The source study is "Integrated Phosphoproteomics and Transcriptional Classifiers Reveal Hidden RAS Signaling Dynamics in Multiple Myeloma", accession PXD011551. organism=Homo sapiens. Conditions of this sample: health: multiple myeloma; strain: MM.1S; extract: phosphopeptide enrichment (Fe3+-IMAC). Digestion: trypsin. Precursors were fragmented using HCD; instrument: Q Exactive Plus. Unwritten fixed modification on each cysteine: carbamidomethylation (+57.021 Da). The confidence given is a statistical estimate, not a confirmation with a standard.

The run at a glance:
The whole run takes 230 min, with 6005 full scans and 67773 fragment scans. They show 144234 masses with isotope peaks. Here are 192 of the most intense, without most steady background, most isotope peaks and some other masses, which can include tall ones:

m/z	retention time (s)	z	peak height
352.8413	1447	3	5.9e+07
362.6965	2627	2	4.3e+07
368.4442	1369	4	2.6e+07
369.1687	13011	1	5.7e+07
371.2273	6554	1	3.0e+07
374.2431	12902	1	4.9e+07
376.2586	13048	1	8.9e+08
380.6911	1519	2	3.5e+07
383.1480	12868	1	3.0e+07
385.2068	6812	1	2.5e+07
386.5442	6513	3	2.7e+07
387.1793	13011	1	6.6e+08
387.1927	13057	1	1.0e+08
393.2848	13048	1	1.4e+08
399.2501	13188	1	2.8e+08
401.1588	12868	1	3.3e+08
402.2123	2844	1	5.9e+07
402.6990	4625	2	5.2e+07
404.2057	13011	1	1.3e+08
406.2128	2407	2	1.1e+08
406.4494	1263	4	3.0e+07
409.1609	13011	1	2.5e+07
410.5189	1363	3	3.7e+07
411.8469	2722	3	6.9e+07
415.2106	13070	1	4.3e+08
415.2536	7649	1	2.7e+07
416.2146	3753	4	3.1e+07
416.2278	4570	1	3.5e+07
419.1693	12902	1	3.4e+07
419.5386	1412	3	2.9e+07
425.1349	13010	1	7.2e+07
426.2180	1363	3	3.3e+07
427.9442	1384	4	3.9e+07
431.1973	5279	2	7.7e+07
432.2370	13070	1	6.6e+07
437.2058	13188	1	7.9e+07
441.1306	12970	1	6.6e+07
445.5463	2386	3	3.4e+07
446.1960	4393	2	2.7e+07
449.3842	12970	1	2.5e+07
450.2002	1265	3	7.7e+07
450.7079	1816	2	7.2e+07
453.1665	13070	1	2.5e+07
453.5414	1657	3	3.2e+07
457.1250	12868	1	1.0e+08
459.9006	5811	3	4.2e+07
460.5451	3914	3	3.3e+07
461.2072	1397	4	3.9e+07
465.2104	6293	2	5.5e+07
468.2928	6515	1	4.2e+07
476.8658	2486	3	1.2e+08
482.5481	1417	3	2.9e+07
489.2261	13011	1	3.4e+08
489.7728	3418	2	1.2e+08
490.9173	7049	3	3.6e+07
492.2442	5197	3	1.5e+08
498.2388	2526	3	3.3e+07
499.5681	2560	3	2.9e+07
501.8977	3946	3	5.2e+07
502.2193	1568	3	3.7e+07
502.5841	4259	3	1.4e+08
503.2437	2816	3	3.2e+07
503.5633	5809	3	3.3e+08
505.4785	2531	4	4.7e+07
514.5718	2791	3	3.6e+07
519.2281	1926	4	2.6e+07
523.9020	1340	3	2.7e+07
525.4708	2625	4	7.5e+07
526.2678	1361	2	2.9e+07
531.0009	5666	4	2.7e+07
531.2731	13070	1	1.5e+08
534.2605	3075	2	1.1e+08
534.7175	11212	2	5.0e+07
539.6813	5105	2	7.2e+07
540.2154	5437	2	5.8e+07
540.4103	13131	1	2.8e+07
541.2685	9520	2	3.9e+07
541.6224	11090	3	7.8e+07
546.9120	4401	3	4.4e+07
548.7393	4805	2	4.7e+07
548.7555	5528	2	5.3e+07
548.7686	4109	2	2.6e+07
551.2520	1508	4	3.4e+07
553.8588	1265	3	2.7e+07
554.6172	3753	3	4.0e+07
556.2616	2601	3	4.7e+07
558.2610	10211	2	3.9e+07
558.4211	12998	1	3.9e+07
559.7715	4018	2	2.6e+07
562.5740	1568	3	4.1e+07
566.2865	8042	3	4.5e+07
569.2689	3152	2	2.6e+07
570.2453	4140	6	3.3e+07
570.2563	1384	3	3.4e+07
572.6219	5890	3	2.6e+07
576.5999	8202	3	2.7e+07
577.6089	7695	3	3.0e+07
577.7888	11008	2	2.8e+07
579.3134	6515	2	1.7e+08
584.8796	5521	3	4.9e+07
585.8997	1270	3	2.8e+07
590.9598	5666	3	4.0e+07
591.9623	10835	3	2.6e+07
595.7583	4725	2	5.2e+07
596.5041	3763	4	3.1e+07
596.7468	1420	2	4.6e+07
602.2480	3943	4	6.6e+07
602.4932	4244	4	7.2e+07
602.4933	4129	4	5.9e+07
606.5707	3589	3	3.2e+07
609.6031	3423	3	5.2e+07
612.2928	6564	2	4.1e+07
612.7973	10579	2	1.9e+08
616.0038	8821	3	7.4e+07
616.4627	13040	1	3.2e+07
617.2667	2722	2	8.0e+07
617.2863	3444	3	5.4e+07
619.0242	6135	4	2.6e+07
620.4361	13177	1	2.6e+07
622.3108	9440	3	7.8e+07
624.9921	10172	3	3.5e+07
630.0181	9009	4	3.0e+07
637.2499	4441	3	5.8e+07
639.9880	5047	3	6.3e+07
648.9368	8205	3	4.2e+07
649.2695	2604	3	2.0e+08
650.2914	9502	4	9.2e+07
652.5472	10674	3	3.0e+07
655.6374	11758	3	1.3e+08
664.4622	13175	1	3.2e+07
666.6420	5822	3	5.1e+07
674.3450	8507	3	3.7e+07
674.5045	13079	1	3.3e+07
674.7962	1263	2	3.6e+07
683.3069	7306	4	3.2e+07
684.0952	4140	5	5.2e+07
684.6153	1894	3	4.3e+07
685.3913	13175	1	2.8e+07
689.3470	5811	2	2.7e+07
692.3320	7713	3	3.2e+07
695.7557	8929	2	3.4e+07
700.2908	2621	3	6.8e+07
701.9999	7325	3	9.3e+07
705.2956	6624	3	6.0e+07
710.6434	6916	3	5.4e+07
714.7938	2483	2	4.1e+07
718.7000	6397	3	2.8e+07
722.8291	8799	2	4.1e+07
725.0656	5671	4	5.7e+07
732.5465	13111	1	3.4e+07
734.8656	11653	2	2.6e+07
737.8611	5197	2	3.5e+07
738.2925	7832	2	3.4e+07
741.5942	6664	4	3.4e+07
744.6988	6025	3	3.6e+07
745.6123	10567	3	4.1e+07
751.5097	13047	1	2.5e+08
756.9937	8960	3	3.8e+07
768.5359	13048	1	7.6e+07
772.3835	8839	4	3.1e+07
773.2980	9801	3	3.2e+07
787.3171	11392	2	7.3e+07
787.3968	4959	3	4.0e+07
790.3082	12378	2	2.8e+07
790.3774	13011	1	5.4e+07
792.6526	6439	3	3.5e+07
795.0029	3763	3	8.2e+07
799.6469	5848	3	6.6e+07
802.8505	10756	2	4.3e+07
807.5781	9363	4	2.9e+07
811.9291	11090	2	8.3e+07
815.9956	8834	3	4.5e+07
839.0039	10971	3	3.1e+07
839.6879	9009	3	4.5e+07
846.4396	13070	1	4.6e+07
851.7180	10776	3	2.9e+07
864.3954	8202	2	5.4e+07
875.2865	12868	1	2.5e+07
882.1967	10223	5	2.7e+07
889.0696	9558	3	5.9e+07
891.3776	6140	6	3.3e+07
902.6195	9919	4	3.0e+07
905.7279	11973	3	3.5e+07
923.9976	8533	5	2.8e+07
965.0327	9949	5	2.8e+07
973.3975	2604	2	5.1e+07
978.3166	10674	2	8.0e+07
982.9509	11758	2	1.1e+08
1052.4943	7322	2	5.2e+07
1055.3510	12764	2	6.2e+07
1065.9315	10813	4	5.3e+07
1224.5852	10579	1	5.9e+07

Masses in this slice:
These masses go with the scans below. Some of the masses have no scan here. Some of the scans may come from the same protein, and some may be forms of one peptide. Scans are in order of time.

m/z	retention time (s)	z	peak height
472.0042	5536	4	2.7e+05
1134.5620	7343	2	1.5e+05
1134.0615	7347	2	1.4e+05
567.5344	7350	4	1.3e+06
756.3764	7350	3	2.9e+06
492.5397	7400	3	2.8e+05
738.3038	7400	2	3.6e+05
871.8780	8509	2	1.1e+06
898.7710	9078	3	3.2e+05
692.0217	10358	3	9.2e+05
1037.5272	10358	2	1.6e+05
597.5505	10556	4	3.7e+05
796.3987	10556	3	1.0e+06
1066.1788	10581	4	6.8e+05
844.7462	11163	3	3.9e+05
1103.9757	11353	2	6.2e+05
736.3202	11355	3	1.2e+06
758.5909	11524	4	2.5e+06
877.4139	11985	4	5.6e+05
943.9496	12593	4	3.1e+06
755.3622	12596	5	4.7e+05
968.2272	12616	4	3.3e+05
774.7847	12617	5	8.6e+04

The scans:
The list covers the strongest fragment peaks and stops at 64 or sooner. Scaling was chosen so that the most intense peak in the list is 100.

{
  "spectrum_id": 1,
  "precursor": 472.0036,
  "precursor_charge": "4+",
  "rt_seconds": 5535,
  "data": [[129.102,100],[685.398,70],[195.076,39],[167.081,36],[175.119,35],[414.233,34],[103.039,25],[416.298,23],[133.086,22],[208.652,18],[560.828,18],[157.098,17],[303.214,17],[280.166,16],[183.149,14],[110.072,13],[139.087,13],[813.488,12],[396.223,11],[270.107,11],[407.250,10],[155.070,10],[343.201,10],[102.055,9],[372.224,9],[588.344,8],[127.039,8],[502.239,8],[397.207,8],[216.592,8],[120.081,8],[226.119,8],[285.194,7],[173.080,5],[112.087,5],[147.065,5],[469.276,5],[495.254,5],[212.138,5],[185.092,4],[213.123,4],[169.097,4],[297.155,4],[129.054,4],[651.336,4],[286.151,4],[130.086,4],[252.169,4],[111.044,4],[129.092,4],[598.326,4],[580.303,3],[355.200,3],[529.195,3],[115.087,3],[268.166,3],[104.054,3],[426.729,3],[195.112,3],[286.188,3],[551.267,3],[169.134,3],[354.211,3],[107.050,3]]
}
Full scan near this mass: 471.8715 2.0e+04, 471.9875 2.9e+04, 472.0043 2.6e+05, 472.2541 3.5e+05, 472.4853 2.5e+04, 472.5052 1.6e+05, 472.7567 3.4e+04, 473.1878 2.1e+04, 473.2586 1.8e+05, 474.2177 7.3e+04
Identified fragments:
y(1) +R: 175.119
y(2) +K: 303.214
y(3) +I: 416.298
y(3)²⁺: 208.652
y(5) +GD: 588.344
y(6) +P: 685.398
y(6)²⁺: 343.201
y(7) +K: 813.488
y(7)²⁺: 407.250
b(3) +KGV: 285.194
b(4) +E: 414.233
y(2)-NH3: 286.188
b(2)-NH3: 169.097
b(3)-NH3: 268.166
b(4)-H2O: 396.223
b(4)-NH3: 397.207
b(6)-H2O: 580.303
internal-PGD: 270.107
Imm-E: 102.055
Imm-R-NH3: 112.087
ID: KGVEPSPS(ph)PIKPGDIKR, 0.75; or KGVEPS(ph)PSPIKPGDIKR, 0.25
Same sequence; the site is what is uncertain.

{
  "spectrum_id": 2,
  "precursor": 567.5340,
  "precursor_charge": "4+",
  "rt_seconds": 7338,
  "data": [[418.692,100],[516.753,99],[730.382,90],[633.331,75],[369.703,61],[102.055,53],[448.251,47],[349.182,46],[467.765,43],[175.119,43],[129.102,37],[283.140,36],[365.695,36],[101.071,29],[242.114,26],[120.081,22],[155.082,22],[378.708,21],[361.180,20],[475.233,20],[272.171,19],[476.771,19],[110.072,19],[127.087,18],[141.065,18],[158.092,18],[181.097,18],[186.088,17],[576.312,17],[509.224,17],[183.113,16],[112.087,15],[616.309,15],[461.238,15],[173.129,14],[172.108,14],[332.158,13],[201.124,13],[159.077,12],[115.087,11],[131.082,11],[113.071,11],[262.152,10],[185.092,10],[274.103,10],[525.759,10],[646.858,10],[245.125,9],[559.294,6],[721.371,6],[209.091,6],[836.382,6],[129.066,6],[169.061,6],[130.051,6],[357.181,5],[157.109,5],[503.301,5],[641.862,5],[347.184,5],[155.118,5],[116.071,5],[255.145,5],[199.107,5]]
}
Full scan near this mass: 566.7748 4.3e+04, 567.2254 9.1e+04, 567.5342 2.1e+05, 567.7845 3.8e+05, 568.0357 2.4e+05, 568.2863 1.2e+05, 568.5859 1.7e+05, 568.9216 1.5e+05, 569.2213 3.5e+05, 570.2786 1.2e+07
Identified fragments:
y(1) +R: 175.119
y(2) +S: 262.152
y(3) +S: 349.182
y(4) +V: 448.251
y(5) +Q: 576.312
y(6) +G: 633.331
y(7) +P: 730.382
y(7)²⁺: 365.695
b(2)²⁺ +RR: 157.109
b(5)²⁺ +S(ph)IQ: 361.180
b(6) +D: 836.382
b(6)²⁺: 418.692
b(7)²⁺ +L: 475.233
b(8)²⁺ +T: 525.759
y(1)-NH3: 158.092
y(2)-NH3: 245.125
y(3)-NH3: 332.158
y(6)-NH3: 616.309
y(7)-NH3²⁺: 357.181
b(6)-H3PO4²⁺: 369.703
b(8)-H3PO4²⁺: 476.771
b(8)-H2O²⁺: 516.753
internal-PG-CO: 127.087
internal-TG-CO: 131.082
internal-TG-H2O: 141.065
internal-PG: 155.082
internal-TG: 159.077
internal-TV-CO: 173.129
internal-TV-H2O: 183.113
internal-GQ: 186.088
internal-TV: 201.124
internal-PGQ: 283.140
Imm-Q: 101.071
Imm-E: 102.055
Imm-R-NH3: 112.087
ID: RRS(ph)IQDLTVTGTEPGQVSSR, 0.99

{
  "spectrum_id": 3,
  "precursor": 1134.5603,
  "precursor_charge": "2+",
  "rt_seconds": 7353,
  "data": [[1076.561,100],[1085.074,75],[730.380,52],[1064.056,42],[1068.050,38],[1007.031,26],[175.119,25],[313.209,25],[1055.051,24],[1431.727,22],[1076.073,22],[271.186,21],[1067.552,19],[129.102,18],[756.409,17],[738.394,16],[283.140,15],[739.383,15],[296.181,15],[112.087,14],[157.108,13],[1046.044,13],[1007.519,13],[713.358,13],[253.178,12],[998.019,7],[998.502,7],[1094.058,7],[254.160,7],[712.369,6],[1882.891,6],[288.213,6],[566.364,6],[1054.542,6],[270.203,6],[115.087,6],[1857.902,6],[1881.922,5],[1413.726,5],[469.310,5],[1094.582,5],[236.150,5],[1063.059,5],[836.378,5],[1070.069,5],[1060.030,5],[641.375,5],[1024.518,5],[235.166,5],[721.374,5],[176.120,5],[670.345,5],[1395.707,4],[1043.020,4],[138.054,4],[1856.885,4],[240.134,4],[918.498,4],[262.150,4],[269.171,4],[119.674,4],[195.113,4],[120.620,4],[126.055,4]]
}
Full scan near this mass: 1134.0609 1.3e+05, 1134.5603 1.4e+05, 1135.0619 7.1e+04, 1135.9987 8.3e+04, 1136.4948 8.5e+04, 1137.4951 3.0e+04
Identified fragments:
y(1) +R: 175.119
y(2) +S: 262.150
y(7): 730.380
b(2) +RR: 313.209
b(5) +SIQ: 641.375
b(6) +D: 756.409
y(1)-H2O: 157.108
y(7)-H2O: 712.369
y(7)-NH3: 713.358
y(14)-H3PO4: 1413.726
b(2)-NH3: 296.181
b(6)-H2O: 738.394
b(6)-NH3: 739.383
b(19)-H3PO4²⁺: 998.019
prec-H3PO4²⁺: 1085.074
internal-PGQ: 283.140
Imm-R-NH3: 112.087
y(1) M+1: 176.120
ID: RRSIQDLTVTGT(ph)EPGQVSSR selected as M+1, 0.40; or RRSIQDLTVT(ph)GTEPGQVSSR selected as M+1, 0.25; or RRSIQDLT(ph)VTGTEPGQVSSR selected as M+1, 0.15; or RRS(ph)IQDLTVTGTEPGQVSSR selected as M+1, 0.10
Same sequence; the site is what is uncertain.

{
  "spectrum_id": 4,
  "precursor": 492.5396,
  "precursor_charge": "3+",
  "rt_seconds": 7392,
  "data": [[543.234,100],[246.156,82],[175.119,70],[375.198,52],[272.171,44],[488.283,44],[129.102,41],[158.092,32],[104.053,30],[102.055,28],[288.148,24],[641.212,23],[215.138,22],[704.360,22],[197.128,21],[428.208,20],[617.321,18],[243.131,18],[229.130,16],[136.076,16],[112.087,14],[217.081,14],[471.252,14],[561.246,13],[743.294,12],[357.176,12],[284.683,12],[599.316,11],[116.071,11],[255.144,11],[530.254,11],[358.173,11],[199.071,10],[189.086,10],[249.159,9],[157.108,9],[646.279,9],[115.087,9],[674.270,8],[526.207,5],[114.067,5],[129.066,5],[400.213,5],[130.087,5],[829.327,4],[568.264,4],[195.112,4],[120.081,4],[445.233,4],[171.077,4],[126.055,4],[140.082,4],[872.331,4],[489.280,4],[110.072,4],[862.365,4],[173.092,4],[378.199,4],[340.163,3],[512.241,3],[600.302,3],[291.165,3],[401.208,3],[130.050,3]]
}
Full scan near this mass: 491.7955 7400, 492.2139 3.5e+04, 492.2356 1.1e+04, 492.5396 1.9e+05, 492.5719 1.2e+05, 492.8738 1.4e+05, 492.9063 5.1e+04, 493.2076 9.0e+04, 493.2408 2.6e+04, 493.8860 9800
Identified fragments:
y(1) +R: 175.119
y(2) +A: 246.156
y(3) +E: 375.198
y(4) +I: 488.283
y(5) +E: 617.321
y(6) +S: 704.360
b(2) +RM: 288.148
b(5) +S(ph)AD: 641.212
y(1)-H2O: 157.108
y(1)-NH3: 158.092
y(2)-NH3: 229.130
y(3)-NH3: 358.173
y(4)-NH3: 471.252
y(5)-H2O: 599.316
y(5)-NH3: 600.302
b(4)-H3PO4: 428.208
b(5)-H3PO4: 543.234
b(6)-H3PO4: 674.270
internal-SE-CO: 189.086
internal-SE-H2O: 199.071
internal-EI-CO: 215.138
internal-SE: 217.081
internal-EI: 243.131
Imm-E: 102.055
Imm-M: 104.053
Imm-R-NH3: 112.087
ID: RMS(ph)ADMSEIEAR, 0.99

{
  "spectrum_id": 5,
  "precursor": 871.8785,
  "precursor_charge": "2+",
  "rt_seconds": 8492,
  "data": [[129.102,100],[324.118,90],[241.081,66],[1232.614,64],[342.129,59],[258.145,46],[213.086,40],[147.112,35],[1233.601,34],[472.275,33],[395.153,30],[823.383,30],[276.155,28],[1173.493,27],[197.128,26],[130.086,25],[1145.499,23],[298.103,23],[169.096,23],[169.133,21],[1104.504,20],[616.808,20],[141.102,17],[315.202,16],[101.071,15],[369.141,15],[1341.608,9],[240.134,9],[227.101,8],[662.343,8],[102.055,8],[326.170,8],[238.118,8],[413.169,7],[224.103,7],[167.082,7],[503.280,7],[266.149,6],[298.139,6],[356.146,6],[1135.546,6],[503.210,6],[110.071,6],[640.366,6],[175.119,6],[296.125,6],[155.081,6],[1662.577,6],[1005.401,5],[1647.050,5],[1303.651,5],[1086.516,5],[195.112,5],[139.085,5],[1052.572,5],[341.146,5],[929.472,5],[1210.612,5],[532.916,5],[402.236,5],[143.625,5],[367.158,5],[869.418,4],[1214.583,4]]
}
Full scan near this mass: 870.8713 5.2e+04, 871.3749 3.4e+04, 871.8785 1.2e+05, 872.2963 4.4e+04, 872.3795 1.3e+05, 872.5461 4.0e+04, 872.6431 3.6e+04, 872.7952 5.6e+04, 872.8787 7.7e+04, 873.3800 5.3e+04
Identified fragments: none
ID: unknown

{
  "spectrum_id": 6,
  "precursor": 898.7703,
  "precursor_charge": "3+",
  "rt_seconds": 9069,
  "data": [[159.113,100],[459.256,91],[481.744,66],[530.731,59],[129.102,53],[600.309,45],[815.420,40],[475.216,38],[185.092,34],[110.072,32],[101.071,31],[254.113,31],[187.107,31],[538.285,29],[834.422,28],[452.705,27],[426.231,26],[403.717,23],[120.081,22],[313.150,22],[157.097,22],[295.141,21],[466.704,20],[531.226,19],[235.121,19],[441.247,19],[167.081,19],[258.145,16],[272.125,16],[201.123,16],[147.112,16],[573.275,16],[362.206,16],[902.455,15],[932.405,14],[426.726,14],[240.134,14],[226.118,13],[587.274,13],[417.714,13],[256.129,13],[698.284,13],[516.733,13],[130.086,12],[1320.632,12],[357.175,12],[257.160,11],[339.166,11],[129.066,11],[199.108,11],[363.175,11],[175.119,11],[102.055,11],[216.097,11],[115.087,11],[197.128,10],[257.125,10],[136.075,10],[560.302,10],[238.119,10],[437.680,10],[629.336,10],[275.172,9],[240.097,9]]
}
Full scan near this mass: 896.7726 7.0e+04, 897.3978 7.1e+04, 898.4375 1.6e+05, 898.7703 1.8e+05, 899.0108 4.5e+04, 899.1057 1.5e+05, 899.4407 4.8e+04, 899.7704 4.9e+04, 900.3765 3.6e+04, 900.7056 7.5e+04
Identified fragments:
y(1) +K: 147.112
y(2) +Q: 275.172
y(3) +S: 362.206
y(4) +P: 459.256
y(5) +T: 560.302
y(8) +PSA: 815.420
y(9) +S: 902.455
y(13): 1320.632
b(2) +SV: 187.107
b(6): 698.284
b(8) +PH: 932.405
b(8)²⁺: 466.704
b(9)²⁺ +Q: 530.731
b(10)²⁺ +L: 587.274
y(1)-H2O: 129.102
y(1)-NH3: 130.086
y(2)-H2O: 257.160
y(2)-NH3: 258.145
y(4)-H2O: 441.247
b(3)-H3PO4: 256.129
b(4)-H3PO4: 357.175
b(6)-H3PO4: 600.309
b(8)-H3PO4: 834.422
b(8)-H3PO4²⁺: 417.714
b(9)-H3PO4²⁺: 481.744
b(10)-H3PO4²⁺: 538.285
a(2): 159.113
internal-SP-CO: 157.097
internal-SP-H2O: 167.081
internal-SP: 185.092
internal-TP: 199.108
internal-LS: 201.123
internal-SQ: 216.097
internal-PH: 235.121
internal-SPS-H2O: 254.113
internal-SPS: 272.125
internal-PSQ-H2O: 295.141
internal-PSQ: 313.150
internal-PHQ: 363.175
Imm-Q: 101.071
Imm-H: 110.072
Imm-F: 120.081
ID: SVS(ph)TRSPHQLLSPSSFSPSATPSQK selected as M+1, 0.45; or SVSTRS(ph)PHQLLSPSSFSPSATPSQK selected as M+1, 0.40; or SVST(ph)RSPHQLLSPSSFSPSATPSQK selected as M+1, 0.10
Same sequence; the site is what is uncertain.

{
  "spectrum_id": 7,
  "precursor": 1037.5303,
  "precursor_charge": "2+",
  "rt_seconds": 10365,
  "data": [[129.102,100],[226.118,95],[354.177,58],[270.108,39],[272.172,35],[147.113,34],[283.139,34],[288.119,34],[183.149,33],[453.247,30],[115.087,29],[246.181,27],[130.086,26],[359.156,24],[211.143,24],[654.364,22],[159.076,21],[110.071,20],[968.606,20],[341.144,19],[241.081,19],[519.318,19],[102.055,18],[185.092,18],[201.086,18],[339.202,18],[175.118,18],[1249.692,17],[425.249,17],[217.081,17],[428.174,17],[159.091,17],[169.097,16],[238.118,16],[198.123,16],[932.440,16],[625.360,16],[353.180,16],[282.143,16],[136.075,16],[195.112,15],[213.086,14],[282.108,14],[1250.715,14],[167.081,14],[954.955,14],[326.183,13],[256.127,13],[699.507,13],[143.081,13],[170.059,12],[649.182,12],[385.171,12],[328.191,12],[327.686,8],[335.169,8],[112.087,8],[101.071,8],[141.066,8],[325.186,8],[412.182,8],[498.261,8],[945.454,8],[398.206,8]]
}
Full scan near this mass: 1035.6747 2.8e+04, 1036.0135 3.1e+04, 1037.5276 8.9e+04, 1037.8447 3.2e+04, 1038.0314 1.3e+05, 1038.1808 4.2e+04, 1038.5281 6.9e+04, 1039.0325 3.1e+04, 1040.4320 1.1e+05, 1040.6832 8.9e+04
Identified fragments:
y(1) +K: 147.113
y(2) +V: 246.181
y(6): 699.507
y(9) +PGD: 968.606
b(2) +AS: 159.076
b(3) +E: 288.119
b(4) +A: 359.156
y(1)-H2O: 129.102
y(1)-NH3: 130.086
y(10)-H3PO4²⁺: 519.318
y(12)-H3PO4²⁺: 625.360
b(2)-H2O: 141.066
b(3)-H2O: 270.108
b(4)-H2O: 341.144
b(5)-H2O: 412.182
internal-ASP-H2O: 238.118
internal-ASP: 256.127
internal-PGDK: 398.206
internal-PDS(ph)PGD: 649.182
Imm-E: 102.055
ID: ASEAASPLPDS(ph)PGDKLVIVK, 0.90

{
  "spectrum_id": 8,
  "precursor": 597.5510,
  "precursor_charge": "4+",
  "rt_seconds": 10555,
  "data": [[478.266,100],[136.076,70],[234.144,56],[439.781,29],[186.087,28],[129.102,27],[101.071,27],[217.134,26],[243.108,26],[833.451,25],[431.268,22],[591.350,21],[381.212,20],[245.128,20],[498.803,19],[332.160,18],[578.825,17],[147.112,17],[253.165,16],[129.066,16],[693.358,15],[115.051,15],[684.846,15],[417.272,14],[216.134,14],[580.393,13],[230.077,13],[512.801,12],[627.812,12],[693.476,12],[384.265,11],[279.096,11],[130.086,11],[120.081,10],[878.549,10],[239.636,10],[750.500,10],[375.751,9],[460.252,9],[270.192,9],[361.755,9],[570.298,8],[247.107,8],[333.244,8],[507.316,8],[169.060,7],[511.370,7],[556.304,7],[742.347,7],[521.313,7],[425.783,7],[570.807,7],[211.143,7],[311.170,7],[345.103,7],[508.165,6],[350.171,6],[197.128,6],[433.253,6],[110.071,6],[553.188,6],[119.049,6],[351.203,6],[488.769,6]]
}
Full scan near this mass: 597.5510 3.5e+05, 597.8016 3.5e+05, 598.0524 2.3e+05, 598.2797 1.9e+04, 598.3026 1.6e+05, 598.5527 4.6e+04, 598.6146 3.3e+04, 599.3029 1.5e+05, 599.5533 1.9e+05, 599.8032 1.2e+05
Identified fragments:
y(1) +K: 147.112
y(2) +S: 234.144
y(3) +F: 381.212
y(4) +P: 478.266
y(4)²⁺: 239.636
y(5) +L: 591.350
y(8) +GGQ: 833.451
b(2) +LR: 270.192
b(4) +KL: 511.370
b(8)²⁺: 488.769
b(9)²⁺ +Y: 570.298
b(10)²⁺ +D: 627.812
b(12)²⁺ +ND: 742.347
y(1)-H2O: 129.102
y(1)-NH3: 130.086
y(2)-H2O: 216.134
y(4)-H2O: 460.252
y(6)-H2O²⁺: 351.203
b(2)-NH3: 253.165
b(5)-H3PO4: 580.393
b(6)-H3PO4: 693.476
b(7)-H3PO4: 750.500
b(7)-H3PO4²⁺: 375.751
b(8)-H3PO4: 878.549
b(8)-H3PO4²⁺: 439.781
b(9)-H3PO4²⁺: 521.313
b(10)-H3PO4²⁺: 578.825
b(12)-H3PO4²⁺: 693.358
internal-GG: 115.051
internal-AG: 129.066
internal-GQ: 186.087
internal-LP: 211.143
internal-PF-CO: 217.134
internal-DN: 230.077
internal-GGQ: 243.108
internal-PF: 245.128
internal-YD: 279.096
internal-PFS: 332.160
internal-DND: 345.103
internal-YDND: 508.165
Imm-Q: 101.071
Imm-F: 120.081
Imm-Y: 136.076
ID: LRKLS(ph)LGQYDNDAGGQLPFSK, 0.99

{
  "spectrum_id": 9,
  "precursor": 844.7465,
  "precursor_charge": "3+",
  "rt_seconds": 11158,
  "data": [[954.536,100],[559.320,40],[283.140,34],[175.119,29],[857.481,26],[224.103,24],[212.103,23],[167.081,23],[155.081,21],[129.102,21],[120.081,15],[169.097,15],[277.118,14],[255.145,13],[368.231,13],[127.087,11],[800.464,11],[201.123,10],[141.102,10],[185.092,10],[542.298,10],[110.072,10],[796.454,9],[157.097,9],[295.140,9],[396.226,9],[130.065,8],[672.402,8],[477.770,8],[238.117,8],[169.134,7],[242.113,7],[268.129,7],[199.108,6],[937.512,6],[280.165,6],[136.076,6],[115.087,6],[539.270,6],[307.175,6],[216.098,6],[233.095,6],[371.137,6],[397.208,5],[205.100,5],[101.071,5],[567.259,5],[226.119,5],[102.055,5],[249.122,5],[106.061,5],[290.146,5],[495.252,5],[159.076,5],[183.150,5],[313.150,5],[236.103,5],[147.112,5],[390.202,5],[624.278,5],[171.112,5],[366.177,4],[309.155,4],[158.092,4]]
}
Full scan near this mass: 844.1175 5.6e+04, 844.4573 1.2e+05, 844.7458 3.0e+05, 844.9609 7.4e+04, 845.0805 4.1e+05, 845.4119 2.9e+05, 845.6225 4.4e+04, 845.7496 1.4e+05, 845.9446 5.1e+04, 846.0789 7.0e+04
Identified fragments:
y(1) +R: 175.119
y(5): 559.320
y(5)²⁺: 280.165
y(6) +L: 672.402
y(8) +GA: 800.464
y(9) +G: 857.481
y(10) +P: 954.536
y(10)²⁺: 477.770
b(2) +MT: 233.095
y(1)-NH3: 158.092
y(5)-NH3: 542.298
y(10)-NH3: 937.512
a(2): 205.100
internal-GPG: 212.103
internal-SAG: 216.098
internal-GPS-H2O: 224.103
internal-AGP: 226.119
internal-GPS: 242.113
internal-PGGA: 283.140
internal-GPGT: 313.150
internal-PGGAL: 396.226
ID: MTSS(ph)PVGPGTASAGPSLPGGALPTSVR, 0.50; or MTS(ph)SPVGPGTASAGPSLPGGALPTSVR, 0.15; or MTSSPVGPGTAS(ph)AGPSLPGGALPTSVR, 0.10; or MTSSPVGPGTASAGPS(ph)LPGGALPTSVR, 0.10; or other, 0.15
Same sequence; the site is what is uncertain.

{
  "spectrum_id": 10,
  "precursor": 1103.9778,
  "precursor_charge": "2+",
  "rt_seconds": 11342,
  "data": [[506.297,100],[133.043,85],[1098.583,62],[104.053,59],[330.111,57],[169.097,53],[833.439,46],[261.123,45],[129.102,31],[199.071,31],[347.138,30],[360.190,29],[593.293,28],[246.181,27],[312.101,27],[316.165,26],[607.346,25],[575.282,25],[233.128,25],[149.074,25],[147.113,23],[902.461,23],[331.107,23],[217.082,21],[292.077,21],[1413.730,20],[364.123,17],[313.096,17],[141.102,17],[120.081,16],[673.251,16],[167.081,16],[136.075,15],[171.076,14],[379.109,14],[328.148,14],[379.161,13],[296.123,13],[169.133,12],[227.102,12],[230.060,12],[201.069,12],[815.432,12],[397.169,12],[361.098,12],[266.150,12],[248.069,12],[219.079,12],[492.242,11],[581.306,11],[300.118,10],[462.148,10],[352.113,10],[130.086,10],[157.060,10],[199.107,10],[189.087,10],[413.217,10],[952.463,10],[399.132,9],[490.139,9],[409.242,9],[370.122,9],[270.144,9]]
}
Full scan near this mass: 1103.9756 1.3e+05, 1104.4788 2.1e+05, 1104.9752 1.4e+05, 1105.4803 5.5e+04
Identified fragments:
y(1) +K: 147.113
y(2) +V: 246.181
y(3) +Y: 409.242
y(4) +P: 506.297
y(5) +T: 607.346
y(7) +PE: 833.439
b(2) +ES: 217.082
y(1)-H2O: 129.102
y(1)-NH3: 130.086
y(7)-H2O: 815.432
y(8)-H3PO4: 902.461
y(10)-H3PO4: 1098.583
y(13)-H3PO4: 1413.730
b(2)-H2O: 199.071
b(3)-H2O: 330.111
b(4)-H2O: 490.139
a(2): 189.087
internal-PA-CO: 141.102
internal-PA: 169.097
internal-TP: 199.107
internal-SM-H2O: 201.069
internal-SM: 219.079
internal-PE: 227.102
internal-CS-H2O: 230.060
internal-PY-CO: 233.128
internal-CS: 248.069
internal-PY: 261.123
internal-TPA: 270.144
internal-MC: 292.077
internal-PAF: 316.165
internal-PET: 328.148
internal-PYV: 360.190
internal-SMC-H2O: 361.098
internal-SMC: 379.109
internal-PAFP: 413.217
Imm-M: 104.053
Imm-F: 120.081
Imm-C(cam): 133.043
Imm-Y: 136.075
ID: ESMCSTPAFPVS(ph)PETPYVK, 0.99

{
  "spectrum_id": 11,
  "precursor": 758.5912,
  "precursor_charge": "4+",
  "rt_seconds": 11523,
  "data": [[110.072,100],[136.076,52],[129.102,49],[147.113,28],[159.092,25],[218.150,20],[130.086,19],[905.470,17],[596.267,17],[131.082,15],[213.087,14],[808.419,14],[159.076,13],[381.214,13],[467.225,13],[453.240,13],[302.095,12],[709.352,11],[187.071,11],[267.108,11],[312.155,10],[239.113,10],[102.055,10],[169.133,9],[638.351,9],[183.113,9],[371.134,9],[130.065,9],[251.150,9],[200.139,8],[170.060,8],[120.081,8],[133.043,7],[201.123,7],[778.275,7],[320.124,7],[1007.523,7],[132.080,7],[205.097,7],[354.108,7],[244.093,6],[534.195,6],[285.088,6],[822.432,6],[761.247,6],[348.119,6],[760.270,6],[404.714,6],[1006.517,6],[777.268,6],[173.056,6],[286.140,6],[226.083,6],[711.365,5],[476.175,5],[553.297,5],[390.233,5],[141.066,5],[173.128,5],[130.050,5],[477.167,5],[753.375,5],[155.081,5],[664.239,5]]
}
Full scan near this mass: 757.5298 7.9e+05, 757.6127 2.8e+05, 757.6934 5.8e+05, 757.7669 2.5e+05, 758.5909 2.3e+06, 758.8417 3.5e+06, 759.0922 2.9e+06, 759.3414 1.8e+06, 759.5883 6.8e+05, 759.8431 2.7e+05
Identified fragments:
y(1) +K: 147.113
y(2) +A: 218.150
y(3) +Y: 381.214
y(6) +GSL: 638.351
y(7) +D: 753.375
y(10) +GPV: 1006.517
y(1)-H2O: 129.102
y(1)-NH3: 130.086
y(2)-H2O: 200.139
y(2)-NH3: 201.123
b(3)-H2O: 371.134
b(4)-H2O: 534.195
internal-GP: 155.081
internal-AD-CO: 159.076
internal-DG: 173.056
internal-AD: 187.071
internal-EN-H2O: 226.083
internal-HT: 239.113
internal-EN: 244.093
internal-LH: 251.150
internal-GEV: 286.140
internal-PVD: 312.155
Imm-E: 102.055
Imm-H: 110.072
Imm-Y: 136.076
Imm-W: 159.092
y(10) M+1: 1007.523
ID: WDSYENLS(ph)ADGEVLHTQGPVDGSLYAK, 0.30; or WDS(ph)YENLSADGEVLHTQGPVDGSLYAK, 0.15; or WDSYENLSADGEVLHT(ph)QGPVDGSLYAK, 0.10; or other, 0.45
Same sequence; the site is what is uncertain.

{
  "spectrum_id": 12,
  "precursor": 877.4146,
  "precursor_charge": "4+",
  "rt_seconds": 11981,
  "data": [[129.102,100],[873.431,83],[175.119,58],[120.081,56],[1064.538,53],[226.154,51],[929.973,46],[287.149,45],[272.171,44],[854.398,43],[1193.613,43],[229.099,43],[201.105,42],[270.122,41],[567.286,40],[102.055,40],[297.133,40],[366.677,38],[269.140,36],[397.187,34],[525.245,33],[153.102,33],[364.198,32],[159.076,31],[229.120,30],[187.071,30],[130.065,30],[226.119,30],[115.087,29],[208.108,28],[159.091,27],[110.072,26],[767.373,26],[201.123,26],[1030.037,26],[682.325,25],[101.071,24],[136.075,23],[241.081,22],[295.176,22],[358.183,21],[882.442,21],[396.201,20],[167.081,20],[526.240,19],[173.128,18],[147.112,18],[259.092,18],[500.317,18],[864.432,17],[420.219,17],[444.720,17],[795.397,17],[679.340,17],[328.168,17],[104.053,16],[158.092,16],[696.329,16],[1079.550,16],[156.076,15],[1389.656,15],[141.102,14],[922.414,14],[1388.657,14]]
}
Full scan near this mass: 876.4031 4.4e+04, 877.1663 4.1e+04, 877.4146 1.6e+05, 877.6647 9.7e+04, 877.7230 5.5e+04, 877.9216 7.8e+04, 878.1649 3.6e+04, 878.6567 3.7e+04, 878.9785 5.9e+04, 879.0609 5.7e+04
Identified fragments:
y(1) +R: 175.119
y(4) +SGT: 420.219
y(5) +F: 567.286
y(6) +E: 696.329
y(7) +A: 767.373
y(8) +S: 854.398
y(10) +PL: 1064.538
y(18)²⁺: 922.414
y(1)-NH3: 158.092
y(18)-H3PO4²⁺: 873.431
y(19)-H3PO4²⁺: 929.973
y(21)-H3PO4²⁺: 1030.037
y(24)-H3PO4²⁺: 1193.613
b(2)-H2O: 297.133
b(3)-H2O: 396.201
b(3)-NH3: 397.187
b(4)-H2O: 525.245
a(1): 101.071
a(2): 287.149
internal-TG: 159.076
internal-SL-CO: 173.128
internal-PM-CO: 201.105
internal-SL: 201.123
internal-PK: 226.154
internal-PM: 229.099
internal-VE: 229.120
internal-PMV: 328.168
internal-GSGR: 358.183
Imm-E: 102.055
Imm-M: 104.053
Imm-F: 120.081
Imm-W: 159.091
ID: QWVESS(ph)PKPMVSLLGSGRPTGS(ph)PLSAEFSGTR selected as M+1, 0.55; or QWVESS(ph)PKPMVSLLGS(ph)GRPTGSPLSAEFSGTR selected as M+1, 0.10; or QWVESS(ph)PKPMVSLLGSGRPT(ph)GSPLSAEFSGTR selected as M+1, 0.10; or QWVES(ph)SPKPMVSLLGSGRPTGS(ph)PLSAEFSGTR selected as M+1, 0.10; or other, 0.15
Same sequence; the site is what is uncertain.

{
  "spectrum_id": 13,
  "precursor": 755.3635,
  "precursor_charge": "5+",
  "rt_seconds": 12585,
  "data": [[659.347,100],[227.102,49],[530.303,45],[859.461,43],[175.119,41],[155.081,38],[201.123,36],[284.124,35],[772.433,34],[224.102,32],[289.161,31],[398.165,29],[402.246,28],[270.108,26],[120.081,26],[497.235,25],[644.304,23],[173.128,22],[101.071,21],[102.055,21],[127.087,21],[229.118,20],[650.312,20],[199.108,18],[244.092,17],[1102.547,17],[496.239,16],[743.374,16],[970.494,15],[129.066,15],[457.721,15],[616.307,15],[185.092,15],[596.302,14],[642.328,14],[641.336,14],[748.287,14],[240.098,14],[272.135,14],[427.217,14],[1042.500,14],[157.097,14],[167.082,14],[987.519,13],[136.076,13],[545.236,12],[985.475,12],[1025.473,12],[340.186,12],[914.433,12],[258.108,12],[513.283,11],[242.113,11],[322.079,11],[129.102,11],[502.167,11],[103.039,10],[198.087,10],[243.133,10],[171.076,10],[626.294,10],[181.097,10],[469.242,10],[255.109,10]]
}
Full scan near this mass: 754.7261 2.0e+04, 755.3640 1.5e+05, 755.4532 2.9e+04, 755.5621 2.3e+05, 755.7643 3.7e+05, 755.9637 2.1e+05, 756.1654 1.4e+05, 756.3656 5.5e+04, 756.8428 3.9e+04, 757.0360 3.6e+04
Identified fragments:
y(1) +R: 175.119
y(2) +N: 289.161
y(3) +L: 402.246
y(4) +Q: 530.303
y(5) +E: 659.347
y(6) +I: 772.433
y(7) +S: 859.461
y(8) +Q: 987.519
y(9) +D: 1102.547
y(18)²⁺: 1025.473
b(5): 545.236
b(6) +V: 644.304
b(7) +V: 743.374
b(9) +NG: 914.433
b(10) +A: 985.475
b(11) +G: 1042.500
y(2)-NH3: 272.135
y(4)-NH3: 513.283
y(5)-H2O: 641.336
y(8)-NH3: 970.494
b(6)-H2O: 626.294
a(6): 616.307
internal-PG-CO: 127.087
internal-GA: 129.066
internal-PG: 155.081
internal-SP-CO: 157.097
internal-SP-H2O: 167.082
internal-LS-CO: 173.128
internal-PT-H2O: 181.097
internal-SP: 185.092
internal-PT: 199.108
internal-LS: 201.123
internal-PGS-H2O: 224.102
internal-PE: 227.102
internal-LD: 229.118
internal-EQ-H2O: 240.098
internal-PGS: 242.113
internal-EL: 243.133
internal-DQ: 244.092
internal-EQ: 258.108
internal-PGD: 270.108
internal-GPE: 284.124
internal-GPS(ph): 322.079
internal-PEL: 340.186
internal-PGDQ: 398.165
internal-PELS: 427.217
internal-PGDQV: 497.235
internal-PGDQVV: 596.302
Imm-Q: 101.071
Imm-E: 102.055
Imm-F: 120.081
ID: FPGDQVVNGAGPELSTGPS(ph)PGSPTLDIDQSIEQLNR, 0.35; or FPGDQVVNGAGPELSTGPSPGS(ph)PTLDIDQSIEQLNR, 0.25; or FPGDQVVNGAGPELS(ph)TGPSPGSPTLDIDQSIEQLNR, 0.15; or FPGDQVVNGAGPELST(ph)GPSPGSPTLDIDQSIEQLNR, 0.10; or other, 0.15
Same sequence; the site is what is uncertain.

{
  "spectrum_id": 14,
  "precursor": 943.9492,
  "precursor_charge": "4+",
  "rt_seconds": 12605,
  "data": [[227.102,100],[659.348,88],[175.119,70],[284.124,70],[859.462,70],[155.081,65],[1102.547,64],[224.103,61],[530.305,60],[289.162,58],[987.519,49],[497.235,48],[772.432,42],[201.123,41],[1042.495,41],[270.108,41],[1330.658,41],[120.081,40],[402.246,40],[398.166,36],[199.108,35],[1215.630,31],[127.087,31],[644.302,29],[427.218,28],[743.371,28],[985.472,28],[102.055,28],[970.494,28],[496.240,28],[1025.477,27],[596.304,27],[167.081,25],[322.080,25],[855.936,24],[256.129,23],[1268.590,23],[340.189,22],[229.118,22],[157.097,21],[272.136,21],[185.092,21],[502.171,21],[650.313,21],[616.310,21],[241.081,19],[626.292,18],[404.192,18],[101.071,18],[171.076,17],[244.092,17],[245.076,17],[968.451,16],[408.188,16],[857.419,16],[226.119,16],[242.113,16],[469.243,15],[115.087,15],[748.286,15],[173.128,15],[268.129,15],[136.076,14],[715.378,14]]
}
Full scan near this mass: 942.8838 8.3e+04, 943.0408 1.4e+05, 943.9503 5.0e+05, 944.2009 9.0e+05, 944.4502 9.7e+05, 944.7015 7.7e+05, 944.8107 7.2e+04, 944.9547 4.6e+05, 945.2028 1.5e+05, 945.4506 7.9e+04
Identified fragments:
y(1) +R: 175.119
y(2) +N: 289.162
y(3) +L: 402.246
y(4) +Q: 530.305
y(5) +E: 659.348
y(6) +I: 772.432
y(7) +S: 859.462
y(8) +Q: 987.519
y(9) +D: 1102.547
y(10) +I: 1215.630
y(11) +D: 1330.658
y(18)²⁺: 1025.477
b(6): 644.302
b(7) +V: 743.371
b(8) +N: 857.419
b(10) +GA: 985.472
b(11) +G: 1042.495
b(13) +PE: 1268.590
y(2)-NH3: 272.136
y(8)-NH3: 970.494
y(15)-H3PO4²⁺: 855.936
b(6)-H2O: 626.292
b(10)-NH3: 968.451
a(6): 616.310
a(7): 715.378
internal-PG-CO: 127.087
internal-PG: 155.081
internal-PS-CO: 157.097
internal-PS-H2O: 167.081
internal-LS-CO: 173.128
internal-PS: 185.092
internal-PT: 199.108
internal-LS: 201.123
internal-GPS-H2O: 224.103
internal-AGP: 226.119
internal-PE: 227.102
internal-LD: 229.118
internal-GPS: 242.113
internal-DQ: 244.092
internal-TGP: 256.129
internal-PGD: 270.108
internal-GPE: 284.124
internal-PGS(ph): 322.080
internal-PEL: 340.189
internal-PGDQ: 398.166
internal-PELS: 427.218
internal-PGDQV: 497.235
internal-PGDQVV: 596.304
Imm-Q: 101.071
Imm-E: 102.055
Imm-F: 120.081
ID: FPGDQVVNGAGPELSTGPSPGS(ph)PTLDIDQSIEQLNR, 0.75; or FPGDQVVNGAGPELSTGPS(ph)PGSPTLDIDQSIEQLNR, 0.15; or FPGDQVVNGAGPELSTGPSPGSPT(ph)LDIDQSIEQLNR, 0.05
Same sequence; the site is what is uncertain.

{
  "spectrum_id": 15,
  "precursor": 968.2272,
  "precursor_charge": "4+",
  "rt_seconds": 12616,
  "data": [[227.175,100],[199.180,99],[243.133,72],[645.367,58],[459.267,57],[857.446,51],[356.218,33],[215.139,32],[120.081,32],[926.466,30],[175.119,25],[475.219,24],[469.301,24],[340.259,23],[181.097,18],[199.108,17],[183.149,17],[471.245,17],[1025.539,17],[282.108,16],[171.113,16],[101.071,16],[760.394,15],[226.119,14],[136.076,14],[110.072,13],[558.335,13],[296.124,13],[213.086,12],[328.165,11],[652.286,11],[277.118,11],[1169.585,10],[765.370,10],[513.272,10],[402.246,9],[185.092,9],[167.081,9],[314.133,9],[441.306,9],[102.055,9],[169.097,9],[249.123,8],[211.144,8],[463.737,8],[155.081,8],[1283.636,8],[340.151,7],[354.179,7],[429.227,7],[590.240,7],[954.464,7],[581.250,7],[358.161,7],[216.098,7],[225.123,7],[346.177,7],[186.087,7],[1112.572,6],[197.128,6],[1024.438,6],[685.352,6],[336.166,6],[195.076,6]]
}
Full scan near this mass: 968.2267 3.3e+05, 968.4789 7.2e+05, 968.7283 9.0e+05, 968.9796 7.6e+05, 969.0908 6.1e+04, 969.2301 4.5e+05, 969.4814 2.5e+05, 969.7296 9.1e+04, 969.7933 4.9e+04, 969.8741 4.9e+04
Identified fragments:
y(1) +R: 175.119
y(4) +GGL: 402.246
y(5) +G: 459.267
y(6) +V: 558.335
y(7) +S: 645.367
y(8) +D: 760.394
y(9) +P: 857.446
y(9)²⁺: 429.227
y(10) +S(ph): 1024.438
b(2) +LI: 227.175
b(3) +L: 340.259
b(4) +E: 469.301
y(10)-H3PO4: 926.466
y(10)-H3PO4²⁺: 463.737
y(11)-H3PO4: 1025.539
y(11)-H3PO4²⁺: 513.272
y(12)-H3PO4: 1112.572
y(13)-H3PO4: 1169.585
y(14)-H3PO4: 1283.636
a(2): 199.180
a(4): 441.306
internal-LG: 171.113
internal-PT-H2O: 181.097
internal-PI-CO: 183.149
internal-DP-CO: 185.092
internal-NA: 186.087
internal-PT: 199.108
internal-PI: 211.144
internal-DP: 213.086
internal-LE-CO: 215.139
internal-SQ: 216.098
internal-LE-H2O: 225.123
internal-LE: 243.133
internal-TF: 249.123
internal-FE: 277.118
internal-DPT-H2O: 296.124
internal-DPT: 314.133
internal-PTF-H2O: 328.165
internal-PTH: 336.166
internal-ELD-H2O: 340.151
internal-PTF: 346.177
internal-ILE: 356.218
internal-ELD: 358.161
internal-LELD: 471.245
internal-PTFE: 475.219
internal-PTHMN: 581.250
internal-PTHMNA: 652.286
internal-PTFEPI: 685.352
Imm-Q: 101.071
Imm-E: 102.055
Imm-H: 110.072
Imm-F: 120.081
ID: LILELDPTFEPIPTHMNALGSQANGSVS(ph)PDSVGGGLR, 0.90

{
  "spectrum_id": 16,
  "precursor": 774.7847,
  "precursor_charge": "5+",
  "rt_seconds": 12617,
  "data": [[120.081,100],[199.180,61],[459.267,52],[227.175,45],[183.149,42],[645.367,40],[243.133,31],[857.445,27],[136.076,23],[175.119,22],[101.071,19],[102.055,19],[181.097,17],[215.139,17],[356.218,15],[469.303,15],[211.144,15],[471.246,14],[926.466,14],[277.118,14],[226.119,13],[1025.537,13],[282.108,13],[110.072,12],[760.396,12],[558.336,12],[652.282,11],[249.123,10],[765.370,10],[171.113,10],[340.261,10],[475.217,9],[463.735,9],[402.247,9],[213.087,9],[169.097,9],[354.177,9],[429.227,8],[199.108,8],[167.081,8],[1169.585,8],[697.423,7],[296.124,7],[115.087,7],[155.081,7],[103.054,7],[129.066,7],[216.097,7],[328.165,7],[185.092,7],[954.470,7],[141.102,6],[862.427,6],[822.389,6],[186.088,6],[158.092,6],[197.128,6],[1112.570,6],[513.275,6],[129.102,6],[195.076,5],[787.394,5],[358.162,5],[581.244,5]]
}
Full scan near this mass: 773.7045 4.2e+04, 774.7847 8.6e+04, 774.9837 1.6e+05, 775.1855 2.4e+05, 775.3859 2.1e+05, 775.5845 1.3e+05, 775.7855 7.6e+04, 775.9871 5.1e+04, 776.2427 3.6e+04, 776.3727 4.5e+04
Same neutral mass as scan 15, in a different charge state and at about the same time. The peaks in common include scan 15's y(1), y(4), y(5), y(6), y(7), y(8), y(9) and y(9)²⁺.
Identified fragments:
y(1) +R: 175.119
y(4) +GGL: 402.247
y(5) +G: 459.267
y(6) +V: 558.336
y(7) +S: 645.367
y(8) +D: 760.396
y(9) +P: 857.445
y(9)²⁺: 429.227
b(2) +LI: 227.175
b(3) +L: 340.261
b(4) +E: 469.303
y(1)-NH3: 158.092
y(10)-H3PO4: 926.466
y(10)-H3PO4²⁺: 463.735
y(11)-H3PO4: 1025.537
y(11)-H3PO4²⁺: 513.275
y(12)-H3PO4: 1112.570
y(13)-H3PO4: 1169.585
a(2): 199.180
internal-LG: 171.113
internal-PT-H2O: 181.097
internal-PI-CO: 183.149
internal-DP-CO: 185.092
internal-NA: 186.088
internal-PT: 199.108
internal-PI: 211.144
internal-DP: 213.087
internal-LE-CO: 215.139
internal-SQ: 216.097
internal-LE: 243.133
internal-TF: 249.123
internal-FE: 277.118
internal-ILE: 356.218
internal-ELD: 358.162
internal-LELD: 471.246
internal-PTFE: 475.217
internal-PTHMNA: 652.282
Imm-Q: 101.071
Imm-E: 102.055
Imm-H: 110.072
Imm-F: 120.081
ID: LILELDPTFEPIPTHMNALGSQANGSVS(ph)PDSVGGGLR, 0.90

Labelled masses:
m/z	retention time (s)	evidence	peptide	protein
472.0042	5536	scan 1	KGVEPSPS(ph)PIKPGDIKR (site uncertain)	UFD1
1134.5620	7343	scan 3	RRSIQDLTVTGT(ph)EPGQVSSR selected as M+1 (site uncertain)	MAP3K7
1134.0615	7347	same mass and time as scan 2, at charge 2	RRS(ph)IQDLTVTGTEPGQVSSR	MAP3K7
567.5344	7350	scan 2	RRS(ph)IQDLTVTGTEPGQVSSR	MAP3K7
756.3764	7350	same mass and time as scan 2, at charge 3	RRS(ph)IQDLTVTGTEPGQVSSR	MAP3K7
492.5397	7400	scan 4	RMS(ph)ADMSEIEAR	MAP3K7
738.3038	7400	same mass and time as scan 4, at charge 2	RMS(ph)ADMSEIEAR	MAP3K7
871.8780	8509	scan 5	not assigned	-
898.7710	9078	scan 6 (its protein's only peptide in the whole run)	SVS(ph)TRSPHQLLSPSSFSPSATPSQK selected as M+1 (site uncertain)	POLA2 (rests on one peptide)
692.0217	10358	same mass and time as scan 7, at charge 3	ASEAASPLPDS(ph)PGDKLVIVK	TNS3
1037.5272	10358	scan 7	ASEAASPLPDS(ph)PGDKLVIVK	TNS3
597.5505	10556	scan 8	LRKLS(ph)LGQYDNDAGGQLPFSK	TNS3
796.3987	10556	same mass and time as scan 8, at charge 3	LRKLS(ph)LGQYDNDAGGQLPFSK	TNS3
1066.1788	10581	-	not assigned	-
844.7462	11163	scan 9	MTSS(ph)PVGPGTASAGPSLPGGALPTSVR (site uncertain)	NCOA6
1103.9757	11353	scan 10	ESMCSTPAFPVS(ph)PETPYVK	TNS3
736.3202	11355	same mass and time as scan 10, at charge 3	ESMCSTPAFPVS(ph)PETPYVK	TNS3
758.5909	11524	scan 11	WDSYENLS(ph)ADGEVLHTQGPVDGSLYAK (only a guess)	TNS3, if the peptide is right
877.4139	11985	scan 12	QWVESS(ph)PKPMVSLLGSGRPTGS(ph)PLSAEFSGTR selected as M+1 (site uncertain)	TNS3
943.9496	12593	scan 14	FPGDQVVNGAGPELSTGPSPGS(ph)PTLDIDQSIEQLNR (site uncertain)	TNS3
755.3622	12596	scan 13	FPGDQVVNGAGPELSTGPS(ph)PGSPTLDIDQSIEQLNR (site uncertain)	TNS3
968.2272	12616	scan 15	LILELDPTFEPIPTHMNALGSQANGSVS(ph)PDSVGGGLR	TNS3
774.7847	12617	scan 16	LILELDPTFEPIPTHMNALGSQANGSVS(ph)PDSVGGGLR	TNS3

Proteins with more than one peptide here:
- Scans 2, 3 and 4: 2 peptides of Mitogen-activated protein kinase kinase kinase 7 (MAP3K7, O43318). These scans cover residues 387-398 and 437-456 of its 606 residues.
- Scans 7, 8, 10, 12, 13, 14, 15 and 16: 6 peptides of Tensin-3 (TNS3, Q68CZ2). These scans cover residues 669-741, 772-792, 839-857, 948-979 and 1144-1163 of its 1445 residues. Scan 11 may belong here too.